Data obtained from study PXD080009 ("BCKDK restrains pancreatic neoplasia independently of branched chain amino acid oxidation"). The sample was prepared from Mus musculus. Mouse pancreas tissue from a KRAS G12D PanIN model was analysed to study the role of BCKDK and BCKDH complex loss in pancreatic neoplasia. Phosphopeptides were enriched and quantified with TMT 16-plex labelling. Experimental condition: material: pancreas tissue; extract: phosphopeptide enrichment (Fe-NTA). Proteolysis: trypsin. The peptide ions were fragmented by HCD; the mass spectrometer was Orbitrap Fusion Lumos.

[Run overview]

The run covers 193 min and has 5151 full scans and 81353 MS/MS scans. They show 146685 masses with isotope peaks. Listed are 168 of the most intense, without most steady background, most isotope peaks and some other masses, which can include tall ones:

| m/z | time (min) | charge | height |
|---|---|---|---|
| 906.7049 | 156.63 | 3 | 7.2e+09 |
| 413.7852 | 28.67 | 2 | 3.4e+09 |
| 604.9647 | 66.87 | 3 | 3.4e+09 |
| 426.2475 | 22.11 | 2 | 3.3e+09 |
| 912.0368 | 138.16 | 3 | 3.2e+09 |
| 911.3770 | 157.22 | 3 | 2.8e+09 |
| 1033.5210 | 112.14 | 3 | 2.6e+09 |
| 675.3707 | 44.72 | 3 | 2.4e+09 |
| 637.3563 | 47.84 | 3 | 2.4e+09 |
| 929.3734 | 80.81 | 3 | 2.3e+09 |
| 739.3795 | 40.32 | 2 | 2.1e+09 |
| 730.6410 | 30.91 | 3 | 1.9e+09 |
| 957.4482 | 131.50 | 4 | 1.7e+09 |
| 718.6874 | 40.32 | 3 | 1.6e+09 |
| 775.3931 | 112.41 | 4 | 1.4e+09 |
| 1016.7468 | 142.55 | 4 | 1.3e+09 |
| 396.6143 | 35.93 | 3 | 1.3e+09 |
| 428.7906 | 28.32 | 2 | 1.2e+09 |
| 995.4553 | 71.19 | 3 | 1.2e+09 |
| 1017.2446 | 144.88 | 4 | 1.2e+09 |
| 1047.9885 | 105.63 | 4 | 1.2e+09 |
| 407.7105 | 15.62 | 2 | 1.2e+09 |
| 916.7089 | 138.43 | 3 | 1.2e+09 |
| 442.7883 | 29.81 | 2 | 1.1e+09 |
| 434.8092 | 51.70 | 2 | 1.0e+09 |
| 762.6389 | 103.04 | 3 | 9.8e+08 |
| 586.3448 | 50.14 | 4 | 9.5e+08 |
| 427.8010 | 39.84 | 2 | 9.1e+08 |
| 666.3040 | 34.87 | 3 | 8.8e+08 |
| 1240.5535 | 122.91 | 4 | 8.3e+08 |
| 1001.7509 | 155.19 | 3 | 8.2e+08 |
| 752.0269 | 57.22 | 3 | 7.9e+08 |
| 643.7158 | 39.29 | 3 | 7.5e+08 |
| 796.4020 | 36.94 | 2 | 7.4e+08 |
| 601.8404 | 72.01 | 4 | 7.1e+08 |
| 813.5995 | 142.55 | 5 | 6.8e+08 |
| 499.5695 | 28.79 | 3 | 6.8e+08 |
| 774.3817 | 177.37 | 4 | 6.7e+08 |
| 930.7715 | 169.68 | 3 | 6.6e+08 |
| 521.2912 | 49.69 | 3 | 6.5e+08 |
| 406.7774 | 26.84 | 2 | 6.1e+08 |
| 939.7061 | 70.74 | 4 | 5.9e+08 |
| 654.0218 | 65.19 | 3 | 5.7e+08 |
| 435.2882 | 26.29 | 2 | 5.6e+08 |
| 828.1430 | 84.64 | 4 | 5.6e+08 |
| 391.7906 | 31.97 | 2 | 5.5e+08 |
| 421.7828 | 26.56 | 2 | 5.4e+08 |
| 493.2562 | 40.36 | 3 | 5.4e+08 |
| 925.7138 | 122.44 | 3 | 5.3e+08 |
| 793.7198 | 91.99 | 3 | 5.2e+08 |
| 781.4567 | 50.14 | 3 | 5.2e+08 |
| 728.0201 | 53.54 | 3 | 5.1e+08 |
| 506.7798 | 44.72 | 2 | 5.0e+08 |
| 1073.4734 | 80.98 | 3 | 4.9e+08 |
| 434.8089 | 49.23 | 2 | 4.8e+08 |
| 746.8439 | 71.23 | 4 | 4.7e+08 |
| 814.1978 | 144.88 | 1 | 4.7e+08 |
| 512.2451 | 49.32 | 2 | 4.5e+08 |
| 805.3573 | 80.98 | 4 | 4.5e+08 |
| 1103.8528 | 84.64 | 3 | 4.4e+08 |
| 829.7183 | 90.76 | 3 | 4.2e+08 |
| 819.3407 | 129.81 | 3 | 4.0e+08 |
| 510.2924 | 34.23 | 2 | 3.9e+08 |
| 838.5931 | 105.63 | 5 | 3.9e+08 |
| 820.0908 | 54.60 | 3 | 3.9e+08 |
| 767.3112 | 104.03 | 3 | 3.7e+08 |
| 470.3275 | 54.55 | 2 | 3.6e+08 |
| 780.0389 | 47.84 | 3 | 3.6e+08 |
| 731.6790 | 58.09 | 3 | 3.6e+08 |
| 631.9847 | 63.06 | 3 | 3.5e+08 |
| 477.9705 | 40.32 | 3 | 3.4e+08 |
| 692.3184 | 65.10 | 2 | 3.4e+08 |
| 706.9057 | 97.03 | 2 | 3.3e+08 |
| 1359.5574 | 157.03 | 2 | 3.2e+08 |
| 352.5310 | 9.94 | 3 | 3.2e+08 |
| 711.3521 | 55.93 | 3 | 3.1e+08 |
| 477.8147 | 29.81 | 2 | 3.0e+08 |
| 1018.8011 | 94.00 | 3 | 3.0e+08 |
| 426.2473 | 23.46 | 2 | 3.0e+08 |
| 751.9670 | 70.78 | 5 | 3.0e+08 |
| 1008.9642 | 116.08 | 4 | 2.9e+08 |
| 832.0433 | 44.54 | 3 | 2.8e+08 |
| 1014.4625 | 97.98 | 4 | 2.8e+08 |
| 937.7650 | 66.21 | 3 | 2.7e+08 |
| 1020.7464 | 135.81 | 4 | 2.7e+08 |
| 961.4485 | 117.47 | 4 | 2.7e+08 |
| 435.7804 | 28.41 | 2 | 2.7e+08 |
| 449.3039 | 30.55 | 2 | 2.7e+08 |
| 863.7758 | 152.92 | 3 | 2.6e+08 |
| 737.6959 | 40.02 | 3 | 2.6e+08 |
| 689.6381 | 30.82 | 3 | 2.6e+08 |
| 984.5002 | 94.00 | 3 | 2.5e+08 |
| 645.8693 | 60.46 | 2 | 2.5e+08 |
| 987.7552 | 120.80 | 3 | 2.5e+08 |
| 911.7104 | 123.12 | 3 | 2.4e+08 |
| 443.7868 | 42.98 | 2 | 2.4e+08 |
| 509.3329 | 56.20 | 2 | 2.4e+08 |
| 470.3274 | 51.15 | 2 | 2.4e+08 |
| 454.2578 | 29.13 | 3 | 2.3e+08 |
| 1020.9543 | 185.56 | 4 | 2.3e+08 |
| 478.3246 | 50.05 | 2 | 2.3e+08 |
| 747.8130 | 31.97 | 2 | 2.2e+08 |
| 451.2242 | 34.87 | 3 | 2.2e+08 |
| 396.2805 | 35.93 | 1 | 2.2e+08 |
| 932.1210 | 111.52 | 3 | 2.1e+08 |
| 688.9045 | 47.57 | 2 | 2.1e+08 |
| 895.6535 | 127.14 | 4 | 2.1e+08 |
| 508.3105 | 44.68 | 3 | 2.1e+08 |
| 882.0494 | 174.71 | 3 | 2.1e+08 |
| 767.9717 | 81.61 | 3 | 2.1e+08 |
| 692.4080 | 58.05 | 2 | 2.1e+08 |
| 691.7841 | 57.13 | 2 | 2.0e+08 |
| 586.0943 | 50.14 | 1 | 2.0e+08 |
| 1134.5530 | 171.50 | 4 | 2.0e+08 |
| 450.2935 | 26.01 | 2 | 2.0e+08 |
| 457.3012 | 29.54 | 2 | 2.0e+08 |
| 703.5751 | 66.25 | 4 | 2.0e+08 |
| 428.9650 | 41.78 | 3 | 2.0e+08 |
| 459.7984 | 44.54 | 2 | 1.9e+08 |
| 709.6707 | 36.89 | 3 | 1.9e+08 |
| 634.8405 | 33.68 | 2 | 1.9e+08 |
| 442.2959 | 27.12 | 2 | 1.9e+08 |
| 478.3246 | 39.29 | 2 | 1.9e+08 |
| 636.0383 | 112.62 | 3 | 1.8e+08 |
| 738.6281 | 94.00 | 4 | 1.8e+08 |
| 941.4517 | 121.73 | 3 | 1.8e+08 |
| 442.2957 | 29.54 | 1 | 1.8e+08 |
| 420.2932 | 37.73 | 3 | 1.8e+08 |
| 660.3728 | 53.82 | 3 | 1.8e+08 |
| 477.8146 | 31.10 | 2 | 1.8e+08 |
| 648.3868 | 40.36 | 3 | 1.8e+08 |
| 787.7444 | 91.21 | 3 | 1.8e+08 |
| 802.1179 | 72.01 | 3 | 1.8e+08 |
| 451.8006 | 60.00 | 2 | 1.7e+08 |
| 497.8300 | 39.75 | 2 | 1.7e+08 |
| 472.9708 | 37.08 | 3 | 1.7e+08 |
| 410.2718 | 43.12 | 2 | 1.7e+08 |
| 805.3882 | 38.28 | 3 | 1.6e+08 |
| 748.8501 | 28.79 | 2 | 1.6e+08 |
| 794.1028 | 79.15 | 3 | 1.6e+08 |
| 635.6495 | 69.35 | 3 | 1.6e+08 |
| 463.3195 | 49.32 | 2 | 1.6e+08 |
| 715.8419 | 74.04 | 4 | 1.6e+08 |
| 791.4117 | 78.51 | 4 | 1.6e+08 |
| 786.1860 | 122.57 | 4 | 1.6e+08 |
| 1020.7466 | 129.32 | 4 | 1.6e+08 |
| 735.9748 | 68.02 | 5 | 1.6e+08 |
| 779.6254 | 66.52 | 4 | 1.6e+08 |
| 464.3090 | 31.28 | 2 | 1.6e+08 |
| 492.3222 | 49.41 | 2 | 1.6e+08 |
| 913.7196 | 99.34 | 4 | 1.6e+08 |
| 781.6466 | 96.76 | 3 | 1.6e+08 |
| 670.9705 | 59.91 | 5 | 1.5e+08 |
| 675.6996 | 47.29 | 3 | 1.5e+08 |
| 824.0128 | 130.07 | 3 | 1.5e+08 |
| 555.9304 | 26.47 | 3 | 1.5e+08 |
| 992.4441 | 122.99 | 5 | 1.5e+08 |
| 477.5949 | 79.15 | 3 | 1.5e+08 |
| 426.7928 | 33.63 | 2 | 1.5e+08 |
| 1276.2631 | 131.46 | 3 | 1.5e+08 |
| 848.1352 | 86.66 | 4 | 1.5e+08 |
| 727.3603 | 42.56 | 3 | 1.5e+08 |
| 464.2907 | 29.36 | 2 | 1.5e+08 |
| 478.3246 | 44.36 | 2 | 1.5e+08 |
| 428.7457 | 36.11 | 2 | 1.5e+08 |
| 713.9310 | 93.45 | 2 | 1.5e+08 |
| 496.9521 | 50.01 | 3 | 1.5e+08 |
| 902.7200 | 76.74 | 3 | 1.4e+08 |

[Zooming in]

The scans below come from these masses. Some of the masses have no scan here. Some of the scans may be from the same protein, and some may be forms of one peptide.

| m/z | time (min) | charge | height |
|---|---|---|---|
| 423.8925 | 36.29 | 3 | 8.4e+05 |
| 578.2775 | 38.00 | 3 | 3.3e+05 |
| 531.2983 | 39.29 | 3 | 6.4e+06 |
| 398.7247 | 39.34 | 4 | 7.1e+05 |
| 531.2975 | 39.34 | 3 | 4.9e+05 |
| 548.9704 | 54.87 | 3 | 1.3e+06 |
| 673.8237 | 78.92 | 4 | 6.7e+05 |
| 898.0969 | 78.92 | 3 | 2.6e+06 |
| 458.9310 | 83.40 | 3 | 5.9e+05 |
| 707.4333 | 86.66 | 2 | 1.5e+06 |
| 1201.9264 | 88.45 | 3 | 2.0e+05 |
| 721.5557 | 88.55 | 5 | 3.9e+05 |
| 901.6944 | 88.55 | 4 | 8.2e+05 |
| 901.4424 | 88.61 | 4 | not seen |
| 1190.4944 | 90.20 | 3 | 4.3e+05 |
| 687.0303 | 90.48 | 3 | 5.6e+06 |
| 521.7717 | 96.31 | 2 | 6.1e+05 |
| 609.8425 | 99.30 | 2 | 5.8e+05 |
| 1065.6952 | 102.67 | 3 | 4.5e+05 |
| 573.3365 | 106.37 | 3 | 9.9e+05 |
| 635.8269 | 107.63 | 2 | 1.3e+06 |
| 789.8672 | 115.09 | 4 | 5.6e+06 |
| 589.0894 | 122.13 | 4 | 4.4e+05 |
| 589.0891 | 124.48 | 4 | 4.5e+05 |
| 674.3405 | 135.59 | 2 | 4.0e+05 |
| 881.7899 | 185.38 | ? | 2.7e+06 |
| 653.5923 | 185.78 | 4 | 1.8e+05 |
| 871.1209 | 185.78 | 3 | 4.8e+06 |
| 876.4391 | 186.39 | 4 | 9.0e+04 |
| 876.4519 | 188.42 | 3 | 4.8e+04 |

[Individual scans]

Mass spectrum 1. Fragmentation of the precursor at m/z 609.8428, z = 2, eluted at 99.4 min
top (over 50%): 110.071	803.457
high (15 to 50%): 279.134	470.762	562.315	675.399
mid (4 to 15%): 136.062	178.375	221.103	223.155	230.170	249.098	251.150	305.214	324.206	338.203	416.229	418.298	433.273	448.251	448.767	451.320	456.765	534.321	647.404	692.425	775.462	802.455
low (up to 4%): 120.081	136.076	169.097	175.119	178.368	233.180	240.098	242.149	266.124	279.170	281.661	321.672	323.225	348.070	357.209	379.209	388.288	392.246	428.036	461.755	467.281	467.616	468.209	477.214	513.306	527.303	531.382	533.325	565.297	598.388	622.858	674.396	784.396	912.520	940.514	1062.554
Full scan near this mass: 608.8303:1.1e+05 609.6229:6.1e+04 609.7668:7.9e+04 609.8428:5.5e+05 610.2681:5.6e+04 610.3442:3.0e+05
What it could be:
1. [TMTpro]-QEIQHLF (95%)
Fragment annotation: H immonium at 110.071; F immonium at 120.081; int(HL-CO) at 223.155; int(IQ) at 242.149; int(HL) at 251.150; int(QH) at 266.124; y2 at 279.170; whole tag at 305.214; int(IQH) at 379.209; y3 at 416.229; b1 at 433.273; b5-H2O++ at 461.755; b5++ at 470.762; b6++ at 527.303; a2 at 534.321; b2 at 562.315; a3 at 647.404; b3 at 675.399; a4 at 775.462; b4 at 803.457; a5 at 912.520; b5 at 940.514

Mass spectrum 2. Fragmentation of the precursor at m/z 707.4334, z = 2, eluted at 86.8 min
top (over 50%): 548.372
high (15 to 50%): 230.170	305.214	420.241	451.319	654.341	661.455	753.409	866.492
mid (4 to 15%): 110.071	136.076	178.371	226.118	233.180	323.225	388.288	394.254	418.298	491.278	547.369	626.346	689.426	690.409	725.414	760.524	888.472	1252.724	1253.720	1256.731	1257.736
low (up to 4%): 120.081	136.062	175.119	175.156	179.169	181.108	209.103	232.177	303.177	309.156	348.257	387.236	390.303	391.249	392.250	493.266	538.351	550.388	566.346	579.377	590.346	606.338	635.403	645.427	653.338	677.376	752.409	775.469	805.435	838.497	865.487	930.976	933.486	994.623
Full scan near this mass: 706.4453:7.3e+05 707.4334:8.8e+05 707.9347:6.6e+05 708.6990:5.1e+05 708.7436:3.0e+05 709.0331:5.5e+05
What it could be:
1. [TMTpro]-DAYVLPK[TMTpro] (99%)
Fragment annotation: Y immonium at 136.076; whole tag at 305.214; a1 at 392.250; b1 at 420.241; y1 at 451.319; b2 at 491.278; y2 at 548.372; a3 at 626.346; b3 at 654.341; y3 at 661.455; a4 at 725.414; b4 at 753.409; y4 at 760.524; a5 at 838.497; b5 at 866.492; y6 at 994.623

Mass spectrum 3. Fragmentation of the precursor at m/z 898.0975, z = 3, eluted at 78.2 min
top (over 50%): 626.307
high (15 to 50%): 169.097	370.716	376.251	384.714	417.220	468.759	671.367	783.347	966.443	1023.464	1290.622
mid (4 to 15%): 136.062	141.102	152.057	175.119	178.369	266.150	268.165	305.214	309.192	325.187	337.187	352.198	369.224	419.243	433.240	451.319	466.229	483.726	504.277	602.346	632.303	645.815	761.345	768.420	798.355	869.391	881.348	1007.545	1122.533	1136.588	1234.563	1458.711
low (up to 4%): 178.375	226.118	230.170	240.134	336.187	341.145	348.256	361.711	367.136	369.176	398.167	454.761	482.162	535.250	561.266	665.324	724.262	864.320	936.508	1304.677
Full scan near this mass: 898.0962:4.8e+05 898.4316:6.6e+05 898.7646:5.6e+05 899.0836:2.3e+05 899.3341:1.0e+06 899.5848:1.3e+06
What it could be:
1. [TMTpro]-APES[Phospho]PPAAEPAPAVGPAGDPC[Carbamidomethyl]PPR (99%)
Fragment annotation: int(PA-CO) at 141.102; int(PA) at 169.097; y1 at 175.119; int(GPA) at 226.118; int(PAA) at 240.134; int(PPA) at 266.150; int(PAV) at 268.165; whole tag at 305.214; int(PAVG) at 325.187; int(PPAA) at 337.187; int(PAGD) at 341.145; a1 at 348.256; y3-NH3 at 352.198; int(PAAE) at 369.176; y3 at 369.224; b1 at 376.251; int(PPAAE) at 466.229; y9++ at 483.726; b3 at 602.346; y5 at 626.307; y13++ at 645.815; b4-H3PO4 at 671.367; b5-H3PO4 at 768.420; y7 at 798.355; y8 at 869.391; b7-H3PO4 at 936.508; y9 at 966.443; b8-H3PO4 at 1007.545; y10 at 1023.464; y11 at 1122.533; b9-H3PO4 at 1136.588; b9 at 1234.563; y13 at 1290.622; b11-H3PO4 at 1304.677; y15 at 1458.711

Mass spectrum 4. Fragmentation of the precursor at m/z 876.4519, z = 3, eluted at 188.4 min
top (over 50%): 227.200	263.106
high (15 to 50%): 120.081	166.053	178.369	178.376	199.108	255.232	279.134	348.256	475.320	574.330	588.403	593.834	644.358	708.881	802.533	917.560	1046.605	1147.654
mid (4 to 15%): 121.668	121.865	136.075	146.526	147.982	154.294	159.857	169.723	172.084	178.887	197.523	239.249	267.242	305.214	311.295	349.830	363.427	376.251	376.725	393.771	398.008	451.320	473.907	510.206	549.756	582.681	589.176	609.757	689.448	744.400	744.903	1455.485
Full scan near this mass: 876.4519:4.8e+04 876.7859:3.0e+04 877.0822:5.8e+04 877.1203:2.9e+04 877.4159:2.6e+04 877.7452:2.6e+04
What it could be:
1. [TMTpro]-AVLTIDETGTEAAAATVFEAVPM[Oxidation] (80%)
2. [TMTpro]-AVLTIDETGTEAAAATVFEAVP[Oxidation]M (10%)
The peaks do not settle the modification site.
Fragment annotation (best match): F immonium at 120.081; y1 at 166.053; y2-CH4SO at 199.108; y2 at 263.106; whole tag at 305.214; a1 at 348.256; b1 at 376.251; b2 at 475.320; b3 at 588.403; b4 at 689.448; b5 at 802.533; b6 at 917.560; b7 at 1046.605; b8 at 1147.654

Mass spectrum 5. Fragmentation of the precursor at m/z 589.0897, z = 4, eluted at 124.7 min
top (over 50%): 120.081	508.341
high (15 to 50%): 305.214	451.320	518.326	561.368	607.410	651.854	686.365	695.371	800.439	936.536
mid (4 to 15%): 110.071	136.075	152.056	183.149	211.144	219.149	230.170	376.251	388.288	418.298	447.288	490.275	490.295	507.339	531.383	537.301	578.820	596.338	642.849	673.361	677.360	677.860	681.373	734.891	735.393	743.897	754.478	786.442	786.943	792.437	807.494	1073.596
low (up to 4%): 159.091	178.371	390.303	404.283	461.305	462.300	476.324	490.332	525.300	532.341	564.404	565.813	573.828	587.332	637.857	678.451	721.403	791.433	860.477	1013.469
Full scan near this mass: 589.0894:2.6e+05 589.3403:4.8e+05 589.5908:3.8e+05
What it could be:
1. [TMTpro]-IIFEEHTQSPIFVGK[TMTpro] (50%)
2. [TMTpro]-IIFEEHTQSPLFVGK[TMTpro] (50%)
I/L variants: identical fragment masses.
Fragment annotation (best match): H immonium at 110.071; F immonium at 120.081; int(PI-CO) at 183.149; int(PI) at 211.144; whole tag at 305.214; a1 at 390.303; b1 at 418.298; y1 at 451.320; y2-H2O at 490.332; y2 at 508.341; b2 at 531.383; b6++ at 537.301; b7-H2O++ at 578.820; y3 at 607.410; b8-H2O++ at 642.849; b8++ at 651.854; b3 at 678.451; b9-H2O++ at 686.365; b9++ at 695.371; b10-H2O++ at 734.891; b10-H2O++ isotope at 735.393; b10++ at 743.897; y4 at 754.478; b11-H2O++ at 791.433; b11++ at 800.439; b4 at 807.494; b5 at 936.536; b6 at 1073.596

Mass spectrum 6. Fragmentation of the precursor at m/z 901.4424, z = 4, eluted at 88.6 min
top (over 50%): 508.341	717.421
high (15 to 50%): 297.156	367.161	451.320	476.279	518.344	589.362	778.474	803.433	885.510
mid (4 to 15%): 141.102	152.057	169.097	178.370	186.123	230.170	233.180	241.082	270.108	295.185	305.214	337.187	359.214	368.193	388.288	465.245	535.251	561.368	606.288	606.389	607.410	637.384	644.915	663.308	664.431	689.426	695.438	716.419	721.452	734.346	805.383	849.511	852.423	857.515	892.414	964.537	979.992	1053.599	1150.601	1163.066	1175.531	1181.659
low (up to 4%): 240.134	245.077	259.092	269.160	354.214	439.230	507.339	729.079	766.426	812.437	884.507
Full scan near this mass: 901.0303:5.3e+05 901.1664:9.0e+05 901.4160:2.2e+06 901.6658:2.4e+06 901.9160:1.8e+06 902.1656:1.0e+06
What it could be:
1. [TMTpro]-GNLQPAPAQPPGDPAAQAS[Phospho]VSNGEDAGGGVGK[TMTpro] (50%)
2. [TMTpro]-GNLQPAPAQPPGDPAAQASVS[Phospho]NGEDAGGGVGK[TMTpro] (40%)
The peaks do not settle the modification site.
Fragment annotation (best match): int(PA-CO) at 141.102; int(PA) at 169.097; int(APA) at 240.134; int(ED) at 245.077; int(PGD) at 270.108; int(QPA) at 297.156; whole tag at 305.214; int(PAPA) at 337.187; int(PPGD) at 367.161; int(APAQ) at 368.193; int(PAAQA) at 439.230; y1 at 451.320; int(PAPAQ) at 465.245; b2 at 476.279; y2 at 508.341; int(PPGDPA) at 535.251; a3 at 561.368; b3 at 589.362; y3 at 607.410; y4 at 664.431; a4 at 689.426; b4 at 717.421; y5 at 721.452; y6 at 778.474; y7 at 849.511; a6 at 857.515; b6 at 885.510; y8 at 964.537; b8 at 1053.599; y10 at 1150.601; b9 at 1181.659

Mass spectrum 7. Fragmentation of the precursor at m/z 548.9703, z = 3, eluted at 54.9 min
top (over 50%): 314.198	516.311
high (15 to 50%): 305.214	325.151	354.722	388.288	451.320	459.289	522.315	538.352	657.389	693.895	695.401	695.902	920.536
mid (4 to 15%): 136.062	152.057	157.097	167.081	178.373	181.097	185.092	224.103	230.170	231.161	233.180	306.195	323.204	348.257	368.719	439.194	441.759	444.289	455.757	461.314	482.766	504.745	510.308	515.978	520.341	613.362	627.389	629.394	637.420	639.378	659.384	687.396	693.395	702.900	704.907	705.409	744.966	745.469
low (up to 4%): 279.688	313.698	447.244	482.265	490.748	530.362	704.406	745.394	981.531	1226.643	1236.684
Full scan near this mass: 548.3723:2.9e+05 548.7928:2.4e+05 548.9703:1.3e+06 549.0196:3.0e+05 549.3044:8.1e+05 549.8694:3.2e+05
What it could be:
1. [TMTpro]-RPS[Phospho]PGEVSK[TMTpro] (99%)
Fragment annotation: b1++ at 231.161; b2++ at 279.688; whole tag at 305.214; b3-H3PO4++ at 314.198; y1 at 451.320; b6-H3PO4++ at 455.757; b1 at 461.314; b6++ at 504.745; p-H3PO4+++ at 516.311; y2-H2O at 520.341; y2 at 538.352; b3-H3PO4 at 627.389; y3 at 637.420; y6 at 920.536

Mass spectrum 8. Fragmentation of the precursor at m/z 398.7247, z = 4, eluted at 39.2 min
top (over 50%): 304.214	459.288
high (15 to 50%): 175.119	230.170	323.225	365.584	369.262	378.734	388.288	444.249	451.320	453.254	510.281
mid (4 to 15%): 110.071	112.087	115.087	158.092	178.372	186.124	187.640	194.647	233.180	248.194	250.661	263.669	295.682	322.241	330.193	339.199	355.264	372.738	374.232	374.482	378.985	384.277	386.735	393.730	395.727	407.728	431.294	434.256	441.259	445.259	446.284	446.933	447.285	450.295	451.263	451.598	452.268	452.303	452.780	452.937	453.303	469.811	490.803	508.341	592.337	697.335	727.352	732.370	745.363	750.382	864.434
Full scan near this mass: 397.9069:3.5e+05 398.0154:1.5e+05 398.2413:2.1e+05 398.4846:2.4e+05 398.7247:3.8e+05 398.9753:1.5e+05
What it could be:
1. [TMTpro]-ERS[Phospho]LDK[TMTpro]R (99%)
Fragment annotation: R-NH3 immonium at 112.087; y1-NH3 at 158.092; y1 at 175.119; b2++ at 295.682; y2++ at 304.214; b3-H3PO4++ at 330.193; p-H3PO4++++ at 374.232; p-H3PO4++++ isotope at 374.482; b4-H3PO4++ at 386.735; b1 at 434.256; b5-H3PO4++ at 444.249; y5-H3PO4++ at 452.780

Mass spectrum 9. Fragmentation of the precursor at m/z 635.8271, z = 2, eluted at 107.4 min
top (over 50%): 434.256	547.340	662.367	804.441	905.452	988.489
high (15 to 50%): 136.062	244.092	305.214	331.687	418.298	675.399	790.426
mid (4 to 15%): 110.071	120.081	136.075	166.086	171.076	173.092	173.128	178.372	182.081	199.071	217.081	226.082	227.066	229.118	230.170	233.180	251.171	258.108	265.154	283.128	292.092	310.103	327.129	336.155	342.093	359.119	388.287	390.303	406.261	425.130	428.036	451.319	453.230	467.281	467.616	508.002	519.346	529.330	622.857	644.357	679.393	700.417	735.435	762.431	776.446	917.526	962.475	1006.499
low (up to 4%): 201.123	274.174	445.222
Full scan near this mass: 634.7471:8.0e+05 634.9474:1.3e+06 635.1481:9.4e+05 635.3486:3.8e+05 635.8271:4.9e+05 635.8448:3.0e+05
What it could be:
1. [TMTpro]-ELDQDTVF (99%)
Fragment annotation: F immonium at 120.081; y1 at 166.086; int(TV-CO) at 173.128; int(DT-H2O) at 199.071; int(TV) at 201.123; int(DT) at 217.081; int(LD) at 229.118; int(DQ) at 244.092; y2 at 265.154; whole tag at 305.214; int(DQD) at 359.119; a1 at 406.261; b1 at 434.256; a2 at 519.346; b2-H2O at 529.330; b2 at 547.340; b3-H2O at 644.357; b3 at 662.367; a4 at 762.431; b4 at 790.426; b5 at 905.452; b6-H2O at 988.489; b6 at 1006.499

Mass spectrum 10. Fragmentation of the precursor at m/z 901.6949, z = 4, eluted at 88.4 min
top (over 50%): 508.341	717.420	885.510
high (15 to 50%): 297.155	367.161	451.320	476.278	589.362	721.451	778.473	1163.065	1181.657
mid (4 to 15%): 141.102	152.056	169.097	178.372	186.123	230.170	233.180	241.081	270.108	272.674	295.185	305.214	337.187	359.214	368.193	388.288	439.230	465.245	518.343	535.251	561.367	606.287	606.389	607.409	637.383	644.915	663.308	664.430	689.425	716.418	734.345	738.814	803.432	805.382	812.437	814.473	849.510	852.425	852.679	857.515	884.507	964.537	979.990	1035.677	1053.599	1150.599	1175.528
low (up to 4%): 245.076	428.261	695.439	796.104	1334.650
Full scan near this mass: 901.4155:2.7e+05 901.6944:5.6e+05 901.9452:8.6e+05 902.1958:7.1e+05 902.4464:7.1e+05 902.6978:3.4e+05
What it could be:
1. [TMTpro]-GNLQPAPAQPPGDPAAQAS[Phospho]VSN[Deamidated]GEDAGGGVGK[TMTpro] (85%)
2. something else (15%)
Fragment annotation: int(PA-CO) at 141.102; int(PA) at 169.097; int(ED) at 245.076; int(PGD) at 270.108; int(QPA) at 297.155; whole tag at 305.214; int(PAPA) at 337.187; int(PPGD) at 367.161; int(APAQ) at 368.193; int(PAAQA) at 439.230; y1 at 451.320; int(PAPAQ) at 465.245; b2 at 476.278; y2 at 508.341; int(PPGDPA) at 535.251; a3 at 561.367; b3 at 589.362; y3 at 607.409; y4 at 664.430; a4 at 689.425; b4 at 717.420; y5 at 721.451; y6 at 778.473; b5 at 814.473; y7 at 849.510; a6 at 857.515; b6 at 885.510; y8 at 964.537; y19-H3PO4++ at 979.990; b8 at 1053.599; y10 at 1150.599; y23-H3PO4++ at 1163.065; b9 at 1181.657; y12-H2O at 1334.650

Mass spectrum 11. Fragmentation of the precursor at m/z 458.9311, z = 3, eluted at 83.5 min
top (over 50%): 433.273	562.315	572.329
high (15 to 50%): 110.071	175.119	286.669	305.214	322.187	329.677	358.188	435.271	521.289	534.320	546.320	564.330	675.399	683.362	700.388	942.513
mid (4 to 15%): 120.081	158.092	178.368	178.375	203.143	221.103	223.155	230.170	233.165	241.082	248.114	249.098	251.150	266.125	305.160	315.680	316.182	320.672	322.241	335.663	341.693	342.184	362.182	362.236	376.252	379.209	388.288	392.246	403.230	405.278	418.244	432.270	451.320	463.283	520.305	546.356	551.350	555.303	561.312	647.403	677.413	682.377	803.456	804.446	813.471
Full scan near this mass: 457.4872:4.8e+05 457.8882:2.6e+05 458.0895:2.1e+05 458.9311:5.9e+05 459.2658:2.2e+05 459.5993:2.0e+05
Against scan 1, this peptide measures about 156.10 Da heavier. Shared peaks include that scan's b1, b2, b3 and b4. Moved by the same mass: scan 1's y2 to 435.271 (y3 here), y3 to 572.329 (y4 here).
What it could be:
1. [TMTpro]-QEIQHLFR (99%)
Fragment annotation: H immonium at 110.071; F immonium at 120.081; y1-NH3 at 158.092; y1 at 175.119; int(HL-CO) at 223.155; int(HL) at 251.150; int(QH) at 266.125; y4++ at 286.669; y2-NH3 at 305.160; whole tag at 305.214; y2 at 322.187; y5-NH3++ at 342.184; int(IQH) at 379.209; a1 at 405.278; y3-NH3 at 418.244; b1 at 433.273; y3 at 435.271; a2 at 534.320; y4-NH3 at 555.303; b2 at 562.315; y4 at 572.329; a3 at 647.403; b3 at 675.399; y5-NH3 at 683.362; y5 at 700.388; b4 at 803.456; y6 at 813.471; y7 at 942.513

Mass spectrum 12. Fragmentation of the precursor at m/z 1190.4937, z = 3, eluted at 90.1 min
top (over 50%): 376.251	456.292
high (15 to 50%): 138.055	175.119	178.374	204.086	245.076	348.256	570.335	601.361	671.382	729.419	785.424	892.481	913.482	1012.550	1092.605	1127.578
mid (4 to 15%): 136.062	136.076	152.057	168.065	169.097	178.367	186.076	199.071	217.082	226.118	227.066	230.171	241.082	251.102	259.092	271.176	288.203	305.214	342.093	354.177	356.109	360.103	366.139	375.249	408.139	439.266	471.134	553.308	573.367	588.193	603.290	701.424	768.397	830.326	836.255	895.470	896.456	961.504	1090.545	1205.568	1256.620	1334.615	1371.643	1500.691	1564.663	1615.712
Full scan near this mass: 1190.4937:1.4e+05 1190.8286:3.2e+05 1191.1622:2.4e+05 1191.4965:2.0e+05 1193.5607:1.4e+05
What it could be:
1. [TMTpro]-APQQYS[Phospho]EDEDDYEDEDEDVQNTNPAIR (99%)
Fragment annotation: Y immonium at 136.076; int(PA) at 169.097; y1 at 175.119; int(ED-CO) at 217.082; int(PQ) at 226.118; int(ED-H2O) at 227.066; int(ED) at 245.076; y2-NH3 at 271.176; y2 at 288.203; whole tag at 305.214; int(DED-H2O) at 342.093; a1 at 348.256; int(PQQ) at 354.177; int(DED) at 360.103; b1 at 376.251; int(DYE) at 408.139; y4-NH3 at 439.266; y4 at 456.292; y5-NH3 at 553.308; y5 at 570.335; a3 at 573.367; b3 at 601.361; y6 at 671.382; a4 at 701.424; b4 at 729.419; y7-NH3 at 768.397; y7 at 785.424; b5 at 892.481; y8-H2O at 895.470; y8-NH3 at 896.456; y8 at 913.482; b6-H3PO4 at 961.504; y9 at 1012.550; b7-H3PO4 at 1090.545; y10 at 1127.578; b8-H3PO4 at 1205.568; y11 at 1256.620; b9-H3PO4 at 1334.615; y12 at 1371.643; y13 at 1500.691; b11-H3PO4 at 1564.663; y14 at 1615.712

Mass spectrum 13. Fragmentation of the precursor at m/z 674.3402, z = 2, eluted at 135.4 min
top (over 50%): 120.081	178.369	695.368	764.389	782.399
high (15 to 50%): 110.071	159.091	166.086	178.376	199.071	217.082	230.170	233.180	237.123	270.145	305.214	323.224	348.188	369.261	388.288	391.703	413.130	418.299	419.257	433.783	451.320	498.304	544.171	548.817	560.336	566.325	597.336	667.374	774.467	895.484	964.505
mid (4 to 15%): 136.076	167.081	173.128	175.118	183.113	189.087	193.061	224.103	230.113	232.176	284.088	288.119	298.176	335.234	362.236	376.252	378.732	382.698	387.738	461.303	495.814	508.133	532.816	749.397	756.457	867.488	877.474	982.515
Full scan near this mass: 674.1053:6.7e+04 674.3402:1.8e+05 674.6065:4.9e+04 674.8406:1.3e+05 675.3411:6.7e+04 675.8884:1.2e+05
What it could be:
1. [TMTpro]-NFESLSEAF (99%)
Fragment annotation: F immonium at 120.081; y1 at 166.086; y2 at 237.123; int(SEA) at 288.119; whole tag at 305.214; b1 at 419.257; b2 at 566.325; a3 at 667.374; b3 at 695.368; b4-H2O at 764.389; b4 at 782.399; a5 at 867.488; b5-H2O at 877.474; b5 at 895.484; b6-H2O at 964.505; b6 at 982.515

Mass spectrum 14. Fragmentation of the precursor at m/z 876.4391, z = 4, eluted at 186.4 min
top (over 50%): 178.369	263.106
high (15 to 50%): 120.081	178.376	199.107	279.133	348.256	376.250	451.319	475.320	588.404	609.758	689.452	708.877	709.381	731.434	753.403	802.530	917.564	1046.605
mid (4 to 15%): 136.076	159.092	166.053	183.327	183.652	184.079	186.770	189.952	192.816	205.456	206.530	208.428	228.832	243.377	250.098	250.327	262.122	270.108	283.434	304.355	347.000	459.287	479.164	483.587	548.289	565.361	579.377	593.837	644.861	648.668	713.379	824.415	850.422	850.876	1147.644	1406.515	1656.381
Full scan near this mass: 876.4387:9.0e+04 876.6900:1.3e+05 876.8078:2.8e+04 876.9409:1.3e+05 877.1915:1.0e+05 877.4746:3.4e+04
What it could be:
1. [TMTpro]-AVLTIDETGTEAAAATVFEAVPM[Oxidation]S[Phospho]MPPILR as its M+1 isotope (15%)
2. [TMTpro]-AVLTIDETGTEAAAAT[Phospho]VFEAVPMSM[Oxidation]PPILR as its M+1 isotope (10%)
3. [TMTpro]-AVLTIDETGTEAAAAT[Phospho]VFEAVPM[Oxidation]SMPPILR as its M+1 isotope (10%)
4. [TMTpro]-AVLTIDETGT[Phospho]EAAAATVFEAVPM[Oxidation]SMPPILR as its M+1 isotope (5%)
5. something else (60%)
The peaks do not settle the modification site.
Fragment annotation (best match): F immonium at 120.081; a1 at 348.256; b1 at 376.250; b2 at 475.320; b3 at 588.404; b4 at 689.452; b5 at 802.530; b6 at 917.564; b7 at 1046.605; b8 at 1147.644

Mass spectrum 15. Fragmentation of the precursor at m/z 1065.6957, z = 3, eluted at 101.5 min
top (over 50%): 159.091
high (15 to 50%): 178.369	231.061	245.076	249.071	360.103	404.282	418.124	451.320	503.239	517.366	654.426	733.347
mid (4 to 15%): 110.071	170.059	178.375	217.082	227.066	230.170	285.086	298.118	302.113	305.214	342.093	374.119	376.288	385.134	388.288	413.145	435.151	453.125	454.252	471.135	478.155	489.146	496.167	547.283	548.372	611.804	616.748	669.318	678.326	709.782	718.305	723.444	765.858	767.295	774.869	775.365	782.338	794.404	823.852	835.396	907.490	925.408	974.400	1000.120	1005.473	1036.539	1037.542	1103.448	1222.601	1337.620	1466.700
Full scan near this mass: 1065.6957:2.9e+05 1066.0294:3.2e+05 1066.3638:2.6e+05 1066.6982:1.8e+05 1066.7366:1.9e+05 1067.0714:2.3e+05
What it could be:
1. [TMTpro]-VIHS[Phospho]S[Phospho]DEGEDQT[Phospho]GEDEEDDEWDD (99%)
Fragment annotation: H immonium at 110.071; W immonium at 159.091; int(DE-CO) at 217.082; int(DE-H2O) at 227.066; y2-H2O at 231.061; int(DE) at 245.076; y2 at 249.071; int(WD) at 302.113; whole tag at 305.214; int(EDD-H2O) at 342.093; int(EDD) at 360.103; int(EDE) at 374.119; a1 at 376.288; b1 at 404.282; y3 at 435.151; int(DEED) at 489.146; b6-H3PO4++ at 503.239; b2 at 517.366; b7++ at 616.748; b3 at 654.426; b9++ at 709.782; b10-H3PO4++ at 718.305; b4-H3PO4 at 723.444; b10++ at 767.295; b11-H3PO4++ at 782.338; b6-H3PO4 at 1005.473; b6 at 1103.448

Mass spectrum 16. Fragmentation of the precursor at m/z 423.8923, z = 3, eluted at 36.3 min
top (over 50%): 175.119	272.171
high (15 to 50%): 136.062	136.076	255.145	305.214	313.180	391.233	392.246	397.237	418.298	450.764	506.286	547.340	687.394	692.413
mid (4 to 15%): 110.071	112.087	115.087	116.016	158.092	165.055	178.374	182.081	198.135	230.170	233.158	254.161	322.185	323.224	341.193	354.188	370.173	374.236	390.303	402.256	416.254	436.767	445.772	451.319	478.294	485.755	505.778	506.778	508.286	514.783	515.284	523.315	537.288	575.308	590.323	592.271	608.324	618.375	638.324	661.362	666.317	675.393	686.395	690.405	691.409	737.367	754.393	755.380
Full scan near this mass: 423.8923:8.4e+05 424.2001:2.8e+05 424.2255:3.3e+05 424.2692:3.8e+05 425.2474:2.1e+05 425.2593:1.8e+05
What it could be:
1. [TMTpro]-LEAGRS[Phospho]PR (99%)
Fragment annotation: R-NH3 immonium at 112.087; y1-NH3 at 158.092; y1 at 175.119; y2-H2O at 254.161; y2-NH3 at 255.145; y2 at 272.171; whole tag at 305.214; y6-H3PO4++ at 313.180; y3-H3PO4 at 341.193; a1 at 390.303; p-H3PO4+++ at 391.233; b5++ at 416.254; b1 at 418.298; b6-H3PO4++ at 450.764; b2 at 547.340; b3 at 618.375; b4 at 675.393; y7-H3PO4 at 754.393

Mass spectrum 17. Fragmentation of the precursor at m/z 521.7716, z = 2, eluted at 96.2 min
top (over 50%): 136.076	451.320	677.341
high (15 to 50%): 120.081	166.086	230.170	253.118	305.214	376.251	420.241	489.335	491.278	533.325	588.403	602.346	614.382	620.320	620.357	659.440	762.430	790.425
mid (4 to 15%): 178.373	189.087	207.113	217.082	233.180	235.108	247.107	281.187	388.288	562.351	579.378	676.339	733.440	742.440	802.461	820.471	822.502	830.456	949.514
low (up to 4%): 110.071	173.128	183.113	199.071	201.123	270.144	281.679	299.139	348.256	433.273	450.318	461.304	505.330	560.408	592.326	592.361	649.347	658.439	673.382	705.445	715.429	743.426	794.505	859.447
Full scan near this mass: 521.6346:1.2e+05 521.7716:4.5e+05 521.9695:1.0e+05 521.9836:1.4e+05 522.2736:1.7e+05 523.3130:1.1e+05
What it could be:
1. [TMTpro]-ADEGISF (99%)
Fragment annotation: F immonium at 120.081; y1 at 166.086; y2-H2O at 235.108; y2 at 253.118; whole tag at 305.214; a1 at 348.256; b1 at 376.251; b2 at 491.278; a3 at 592.326; b3 at 620.320; a4 at 649.347; b4 at 677.341; a5 at 762.430; b5 at 790.425; b6-H2O at 859.447

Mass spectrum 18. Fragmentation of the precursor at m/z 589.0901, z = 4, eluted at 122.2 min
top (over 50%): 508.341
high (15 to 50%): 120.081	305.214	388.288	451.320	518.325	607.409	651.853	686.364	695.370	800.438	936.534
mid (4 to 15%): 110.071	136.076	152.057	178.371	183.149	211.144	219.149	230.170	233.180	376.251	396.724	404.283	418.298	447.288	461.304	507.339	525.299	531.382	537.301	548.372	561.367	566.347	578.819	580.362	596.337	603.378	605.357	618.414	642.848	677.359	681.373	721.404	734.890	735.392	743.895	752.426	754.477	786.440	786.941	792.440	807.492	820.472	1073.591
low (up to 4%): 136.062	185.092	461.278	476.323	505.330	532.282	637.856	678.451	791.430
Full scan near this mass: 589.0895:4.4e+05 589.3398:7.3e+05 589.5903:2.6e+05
What it could be:
1. [TMTpro]-IIFEEHTQSPIFVGK[TMTpro] (50%)
2. [TMTpro]-IIFEEHTQSPLFVGK[TMTpro] (50%)
I/L variants: identical fragment masses.
Fragment annotation (best match): H immonium at 110.071; F immonium at 120.081; int(PI-CO) at 183.149; int(SP) at 185.092; int(PI) at 211.144; whole tag at 305.214; b1 at 418.298; y1 at 451.320; y2 at 508.341; b2 at 531.382; b6++ at 537.301; b7-H2O++ at 578.819; y3 at 607.409; b8-H2O++ at 642.848; b8++ at 651.853; b3 at 678.451; b9-H2O++ at 686.364; b9++ at 695.370; b10-H2O++ at 734.890; b10-H2O++ isotope at 735.392; b10++ at 743.895; y4 at 754.477; b11-H2O++ at 791.430; b11++ at 800.438; b4 at 807.492; b5 at 936.534; b6 at 1073.591

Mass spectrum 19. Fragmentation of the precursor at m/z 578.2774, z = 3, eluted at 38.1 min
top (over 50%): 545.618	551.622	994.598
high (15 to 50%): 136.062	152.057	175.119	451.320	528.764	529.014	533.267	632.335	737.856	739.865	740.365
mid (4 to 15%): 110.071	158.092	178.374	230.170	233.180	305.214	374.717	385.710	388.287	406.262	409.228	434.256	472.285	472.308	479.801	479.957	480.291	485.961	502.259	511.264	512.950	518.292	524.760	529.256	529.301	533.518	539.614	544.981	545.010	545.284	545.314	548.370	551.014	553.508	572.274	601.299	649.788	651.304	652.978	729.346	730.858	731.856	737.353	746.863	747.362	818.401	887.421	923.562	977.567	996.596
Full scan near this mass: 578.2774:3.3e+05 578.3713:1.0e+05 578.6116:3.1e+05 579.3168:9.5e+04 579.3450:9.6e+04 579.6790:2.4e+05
What it could be:
1. [TMTpro]-EGTRS[Phospho]ADNTLER (95%)
Fragment annotation: y1-NH3 at 158.092; y1 at 175.119; whole tag at 305.214; b4++ at 374.717; a1 at 406.262; b5-H3PO4++ at 409.228; b1 at 434.256; b7-H3PO4++ at 502.259; y4 at 518.292; p-H3PO4+++ at 545.618; p-H2O+++ at 572.274; y11-H3PO4++ at 601.299; y5 at 632.335; b9-H2O++ at 649.788; y6-H2O at 729.346; y6 at 747.362; y7 at 818.401; y8-H3PO4 at 887.421

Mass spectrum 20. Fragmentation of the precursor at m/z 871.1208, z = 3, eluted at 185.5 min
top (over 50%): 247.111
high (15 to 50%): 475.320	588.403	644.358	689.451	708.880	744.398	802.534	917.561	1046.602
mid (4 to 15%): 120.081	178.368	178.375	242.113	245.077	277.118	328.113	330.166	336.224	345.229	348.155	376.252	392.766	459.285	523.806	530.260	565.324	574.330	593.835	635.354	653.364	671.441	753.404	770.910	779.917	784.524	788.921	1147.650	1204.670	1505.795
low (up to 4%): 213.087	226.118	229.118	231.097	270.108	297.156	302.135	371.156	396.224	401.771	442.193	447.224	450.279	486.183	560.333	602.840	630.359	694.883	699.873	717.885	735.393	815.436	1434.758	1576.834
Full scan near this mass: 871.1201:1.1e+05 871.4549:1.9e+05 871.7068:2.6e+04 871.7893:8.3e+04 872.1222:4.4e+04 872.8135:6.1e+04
What it could be:
1. [TMTpro]-AVLTIDETGTEAAAATVFEAVPM (99%)
Fragment annotation: F immonium at 120.081; int(ET-H2O) at 213.087; int(ID) at 229.118; int(ET) at 231.097; int(DE) at 245.077; y2 at 247.111; int(FE) at 277.118; int(TEA) at 302.135; int(TID) at 330.166; int(FEA) at 348.155; b1 at 376.252; int(VFEA) at 447.224; b2 at 475.320; b3 at 588.403; b4-H2O at 671.441; b4 at 689.451; b5-H2O at 784.524; b5 at 802.534; b6 at 917.561; b7 at 1046.602; b8 at 1147.650; b9 at 1204.670; b11 at 1434.758; b12 at 1505.795; b13 at 1576.834

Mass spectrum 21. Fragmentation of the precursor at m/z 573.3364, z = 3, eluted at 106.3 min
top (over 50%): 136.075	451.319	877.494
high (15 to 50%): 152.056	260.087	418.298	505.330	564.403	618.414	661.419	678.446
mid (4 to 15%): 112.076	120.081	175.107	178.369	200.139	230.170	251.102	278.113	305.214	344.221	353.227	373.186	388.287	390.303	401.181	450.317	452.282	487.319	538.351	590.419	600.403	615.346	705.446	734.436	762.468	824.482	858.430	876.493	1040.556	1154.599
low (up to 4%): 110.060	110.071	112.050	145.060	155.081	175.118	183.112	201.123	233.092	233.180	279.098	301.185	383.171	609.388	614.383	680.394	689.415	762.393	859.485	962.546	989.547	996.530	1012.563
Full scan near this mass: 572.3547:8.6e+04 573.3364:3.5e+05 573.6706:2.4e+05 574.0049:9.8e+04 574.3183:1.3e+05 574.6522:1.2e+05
What it could be:
1. [TMTpro]-LSISGDYNLK[TMTpro] (99%)
Fragment annotation: Y immonium at 136.075; int(SG) at 145.060; int(SI-H2O) at 183.112; int(SI) at 201.123; int(DY-CO) at 251.102; int(SGD) at 260.087; int(YN) at 278.113; int(DY) at 279.098; whole tag at 305.214; a1 at 390.303; b1 at 418.298; y1 at 451.319; b2-H2O at 487.319; b2 at 505.330; y2 at 564.403; a3 at 590.419; b3-H2O at 600.403; b3 at 618.414; y3-NH3 at 661.419; y3 at 678.446; b4 at 705.446; b5 at 762.468; y4-NH3 at 824.482; b6-H2O at 859.485; b6 at 877.494; y6-NH3 at 996.530; a7 at 1012.563; b7 at 1040.556; b8 at 1154.599

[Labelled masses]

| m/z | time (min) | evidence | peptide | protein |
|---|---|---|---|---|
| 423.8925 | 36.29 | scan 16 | [TMTpro]-LEAGRS[Phospho]PR | Magi1 |
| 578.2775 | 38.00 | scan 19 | [TMTpro]-EGTRS[Phospho]ADNTLER | Magi1 |
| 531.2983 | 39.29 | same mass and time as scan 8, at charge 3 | [TMTpro]-ERS[Phospho]LDK[TMTpro]R | Magi1 |
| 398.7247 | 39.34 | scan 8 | [TMTpro]-ERS[Phospho]LDK[TMTpro]R | Magi1 |
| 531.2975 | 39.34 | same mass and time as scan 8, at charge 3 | [TMTpro]-ERS[Phospho]LDK[TMTpro]R | Magi1 |
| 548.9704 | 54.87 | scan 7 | [TMTpro]-RPS[Phospho]PGEVSK[TMTpro] | Ppp1r9a |
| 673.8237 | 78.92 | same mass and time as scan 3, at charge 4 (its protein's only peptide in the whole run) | [TMTpro]-APES[Phospho]PPAAEPAPAVGPAGDPC[Carbamidomethyl]PPR | Polr2m (rests on one peptide) |
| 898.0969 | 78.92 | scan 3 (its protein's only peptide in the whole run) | [TMTpro]-APES[Phospho]PPAAEPAPAVGPAGDPC[Carbamidomethyl]PPR | Polr2m (rests on one peptide) |
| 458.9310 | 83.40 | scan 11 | [TMTpro]-QEIQHLFR | Rpn2 |
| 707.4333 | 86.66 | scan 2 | [TMTpro]-DAYVLPK[TMTpro] | Rps26 |
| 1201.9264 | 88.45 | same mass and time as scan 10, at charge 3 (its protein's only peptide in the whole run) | [TMTpro]-GNLQPAPAQPPGDPAAQAS[Phospho]VSN[Deamidated]GEDAGGGVGK[TMTpro] | Ubfd1 (rests on one peptide) |
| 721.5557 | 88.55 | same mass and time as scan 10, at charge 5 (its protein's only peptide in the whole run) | [TMTpro]-GNLQPAPAQPPGDPAAQAS[Phospho]VSN[Deamidated]GEDAGGGVGK[TMTpro] | Ubfd1 (rests on one peptide) |
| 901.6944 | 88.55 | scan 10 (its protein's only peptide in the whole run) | [TMTpro]-GNLQPAPAQPPGDPAAQAS[Phospho]VSN[Deamidated]GEDAGGGVGK[TMTpro] | Ubfd1 (rests on one peptide) |
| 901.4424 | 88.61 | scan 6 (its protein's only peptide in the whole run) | [TMTpro]-GNLQPAPAQPPGDPAAQAS[Phospho]VSNGEDAGGGVGK[TMTpro] (site uncertain) | Ubfd1 (rests on one peptide) |
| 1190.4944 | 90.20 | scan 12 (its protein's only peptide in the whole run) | [TMTpro]-APQQYS[Phospho]EDEDDYEDEDEDVQNTNPAIR | Bap1 (rests on one peptide) |
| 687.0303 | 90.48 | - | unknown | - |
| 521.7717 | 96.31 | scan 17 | [TMTpro]-ADEGISF | Prdx1 |
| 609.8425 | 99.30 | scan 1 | [TMTpro]-QEIQHLF | Rpn2 |
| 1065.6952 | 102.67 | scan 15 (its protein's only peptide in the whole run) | [TMTpro]-VIHS[Phospho]S[Phospho]DEGEDQT[Phospho]GEDEEDDEWDD | Was (rests on one peptide) |
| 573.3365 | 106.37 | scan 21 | [TMTpro]-LSISGDYNLK[TMTpro] | Serpina1b |
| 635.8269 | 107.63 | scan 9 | [TMTpro]-ELDQDTVF | Serpina1b |
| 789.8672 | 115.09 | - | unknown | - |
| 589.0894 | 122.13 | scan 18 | [TMTpro]-IIFEEHTQSPIFVGK[TMTpro] (I or L uncertain) | Serpina1b (or a close relative) |
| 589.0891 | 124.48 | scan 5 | [TMTpro]-IIFEEHTQSPIFVGK[TMTpro] (I or L uncertain) | Serpina1b (or a close relative) |
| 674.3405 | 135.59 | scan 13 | [TMTpro]-NFESLSEAF | Rpn2 |
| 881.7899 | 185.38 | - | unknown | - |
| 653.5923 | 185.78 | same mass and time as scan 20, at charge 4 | [TMTpro]-AVLTIDETGTEAAAATVFEAVPM | Serpina1b |
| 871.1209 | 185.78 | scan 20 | [TMTpro]-AVLTIDETGTEAAAATVFEAVPM | Serpina1b |
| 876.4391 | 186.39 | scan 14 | [TMTpro]-AVLTIDETGTEAAAATVFEAVPM[Oxidation]S[Phospho]MPPILR as its M+1 isotope (only a guess) | Serpina1b, if the peptide is right |
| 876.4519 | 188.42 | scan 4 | [TMTpro]-AVLTIDETGTEAAAATVFEAVPM[Oxidation] (site uncertain) | Serpina1b |

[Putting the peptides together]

- Scans 1, 11 and 13: 3 peptides of Dolichyl-diphosphooligosaccharide--protein glycosyltransferase subunit 2 (Rpn2, Q9DBG6). These scans cover residues 245-253 and 524-531 of its 631 residues.
- Scans 4, 5, 9, 18, 20 and 21: 4 peptides of Alpha-1-antitrypsin 1-2 (Serpina1b, P22599). These scans cover residues 193-200, 309-318, 355-377 and 392-406 of its 413 residues. 1 of the peptides could also come from a close relative. Scan 14 may belong here too.
- Scans 8, 16 and 19: 3 peptides of Membrane-associated guanylate kinase, WW and PDZ domain-containing protein 1 (Magi1, Q6RHR9). These scans cover residues 1337-1348, 1421-1427 and 1445-1452 of its 1471 residues.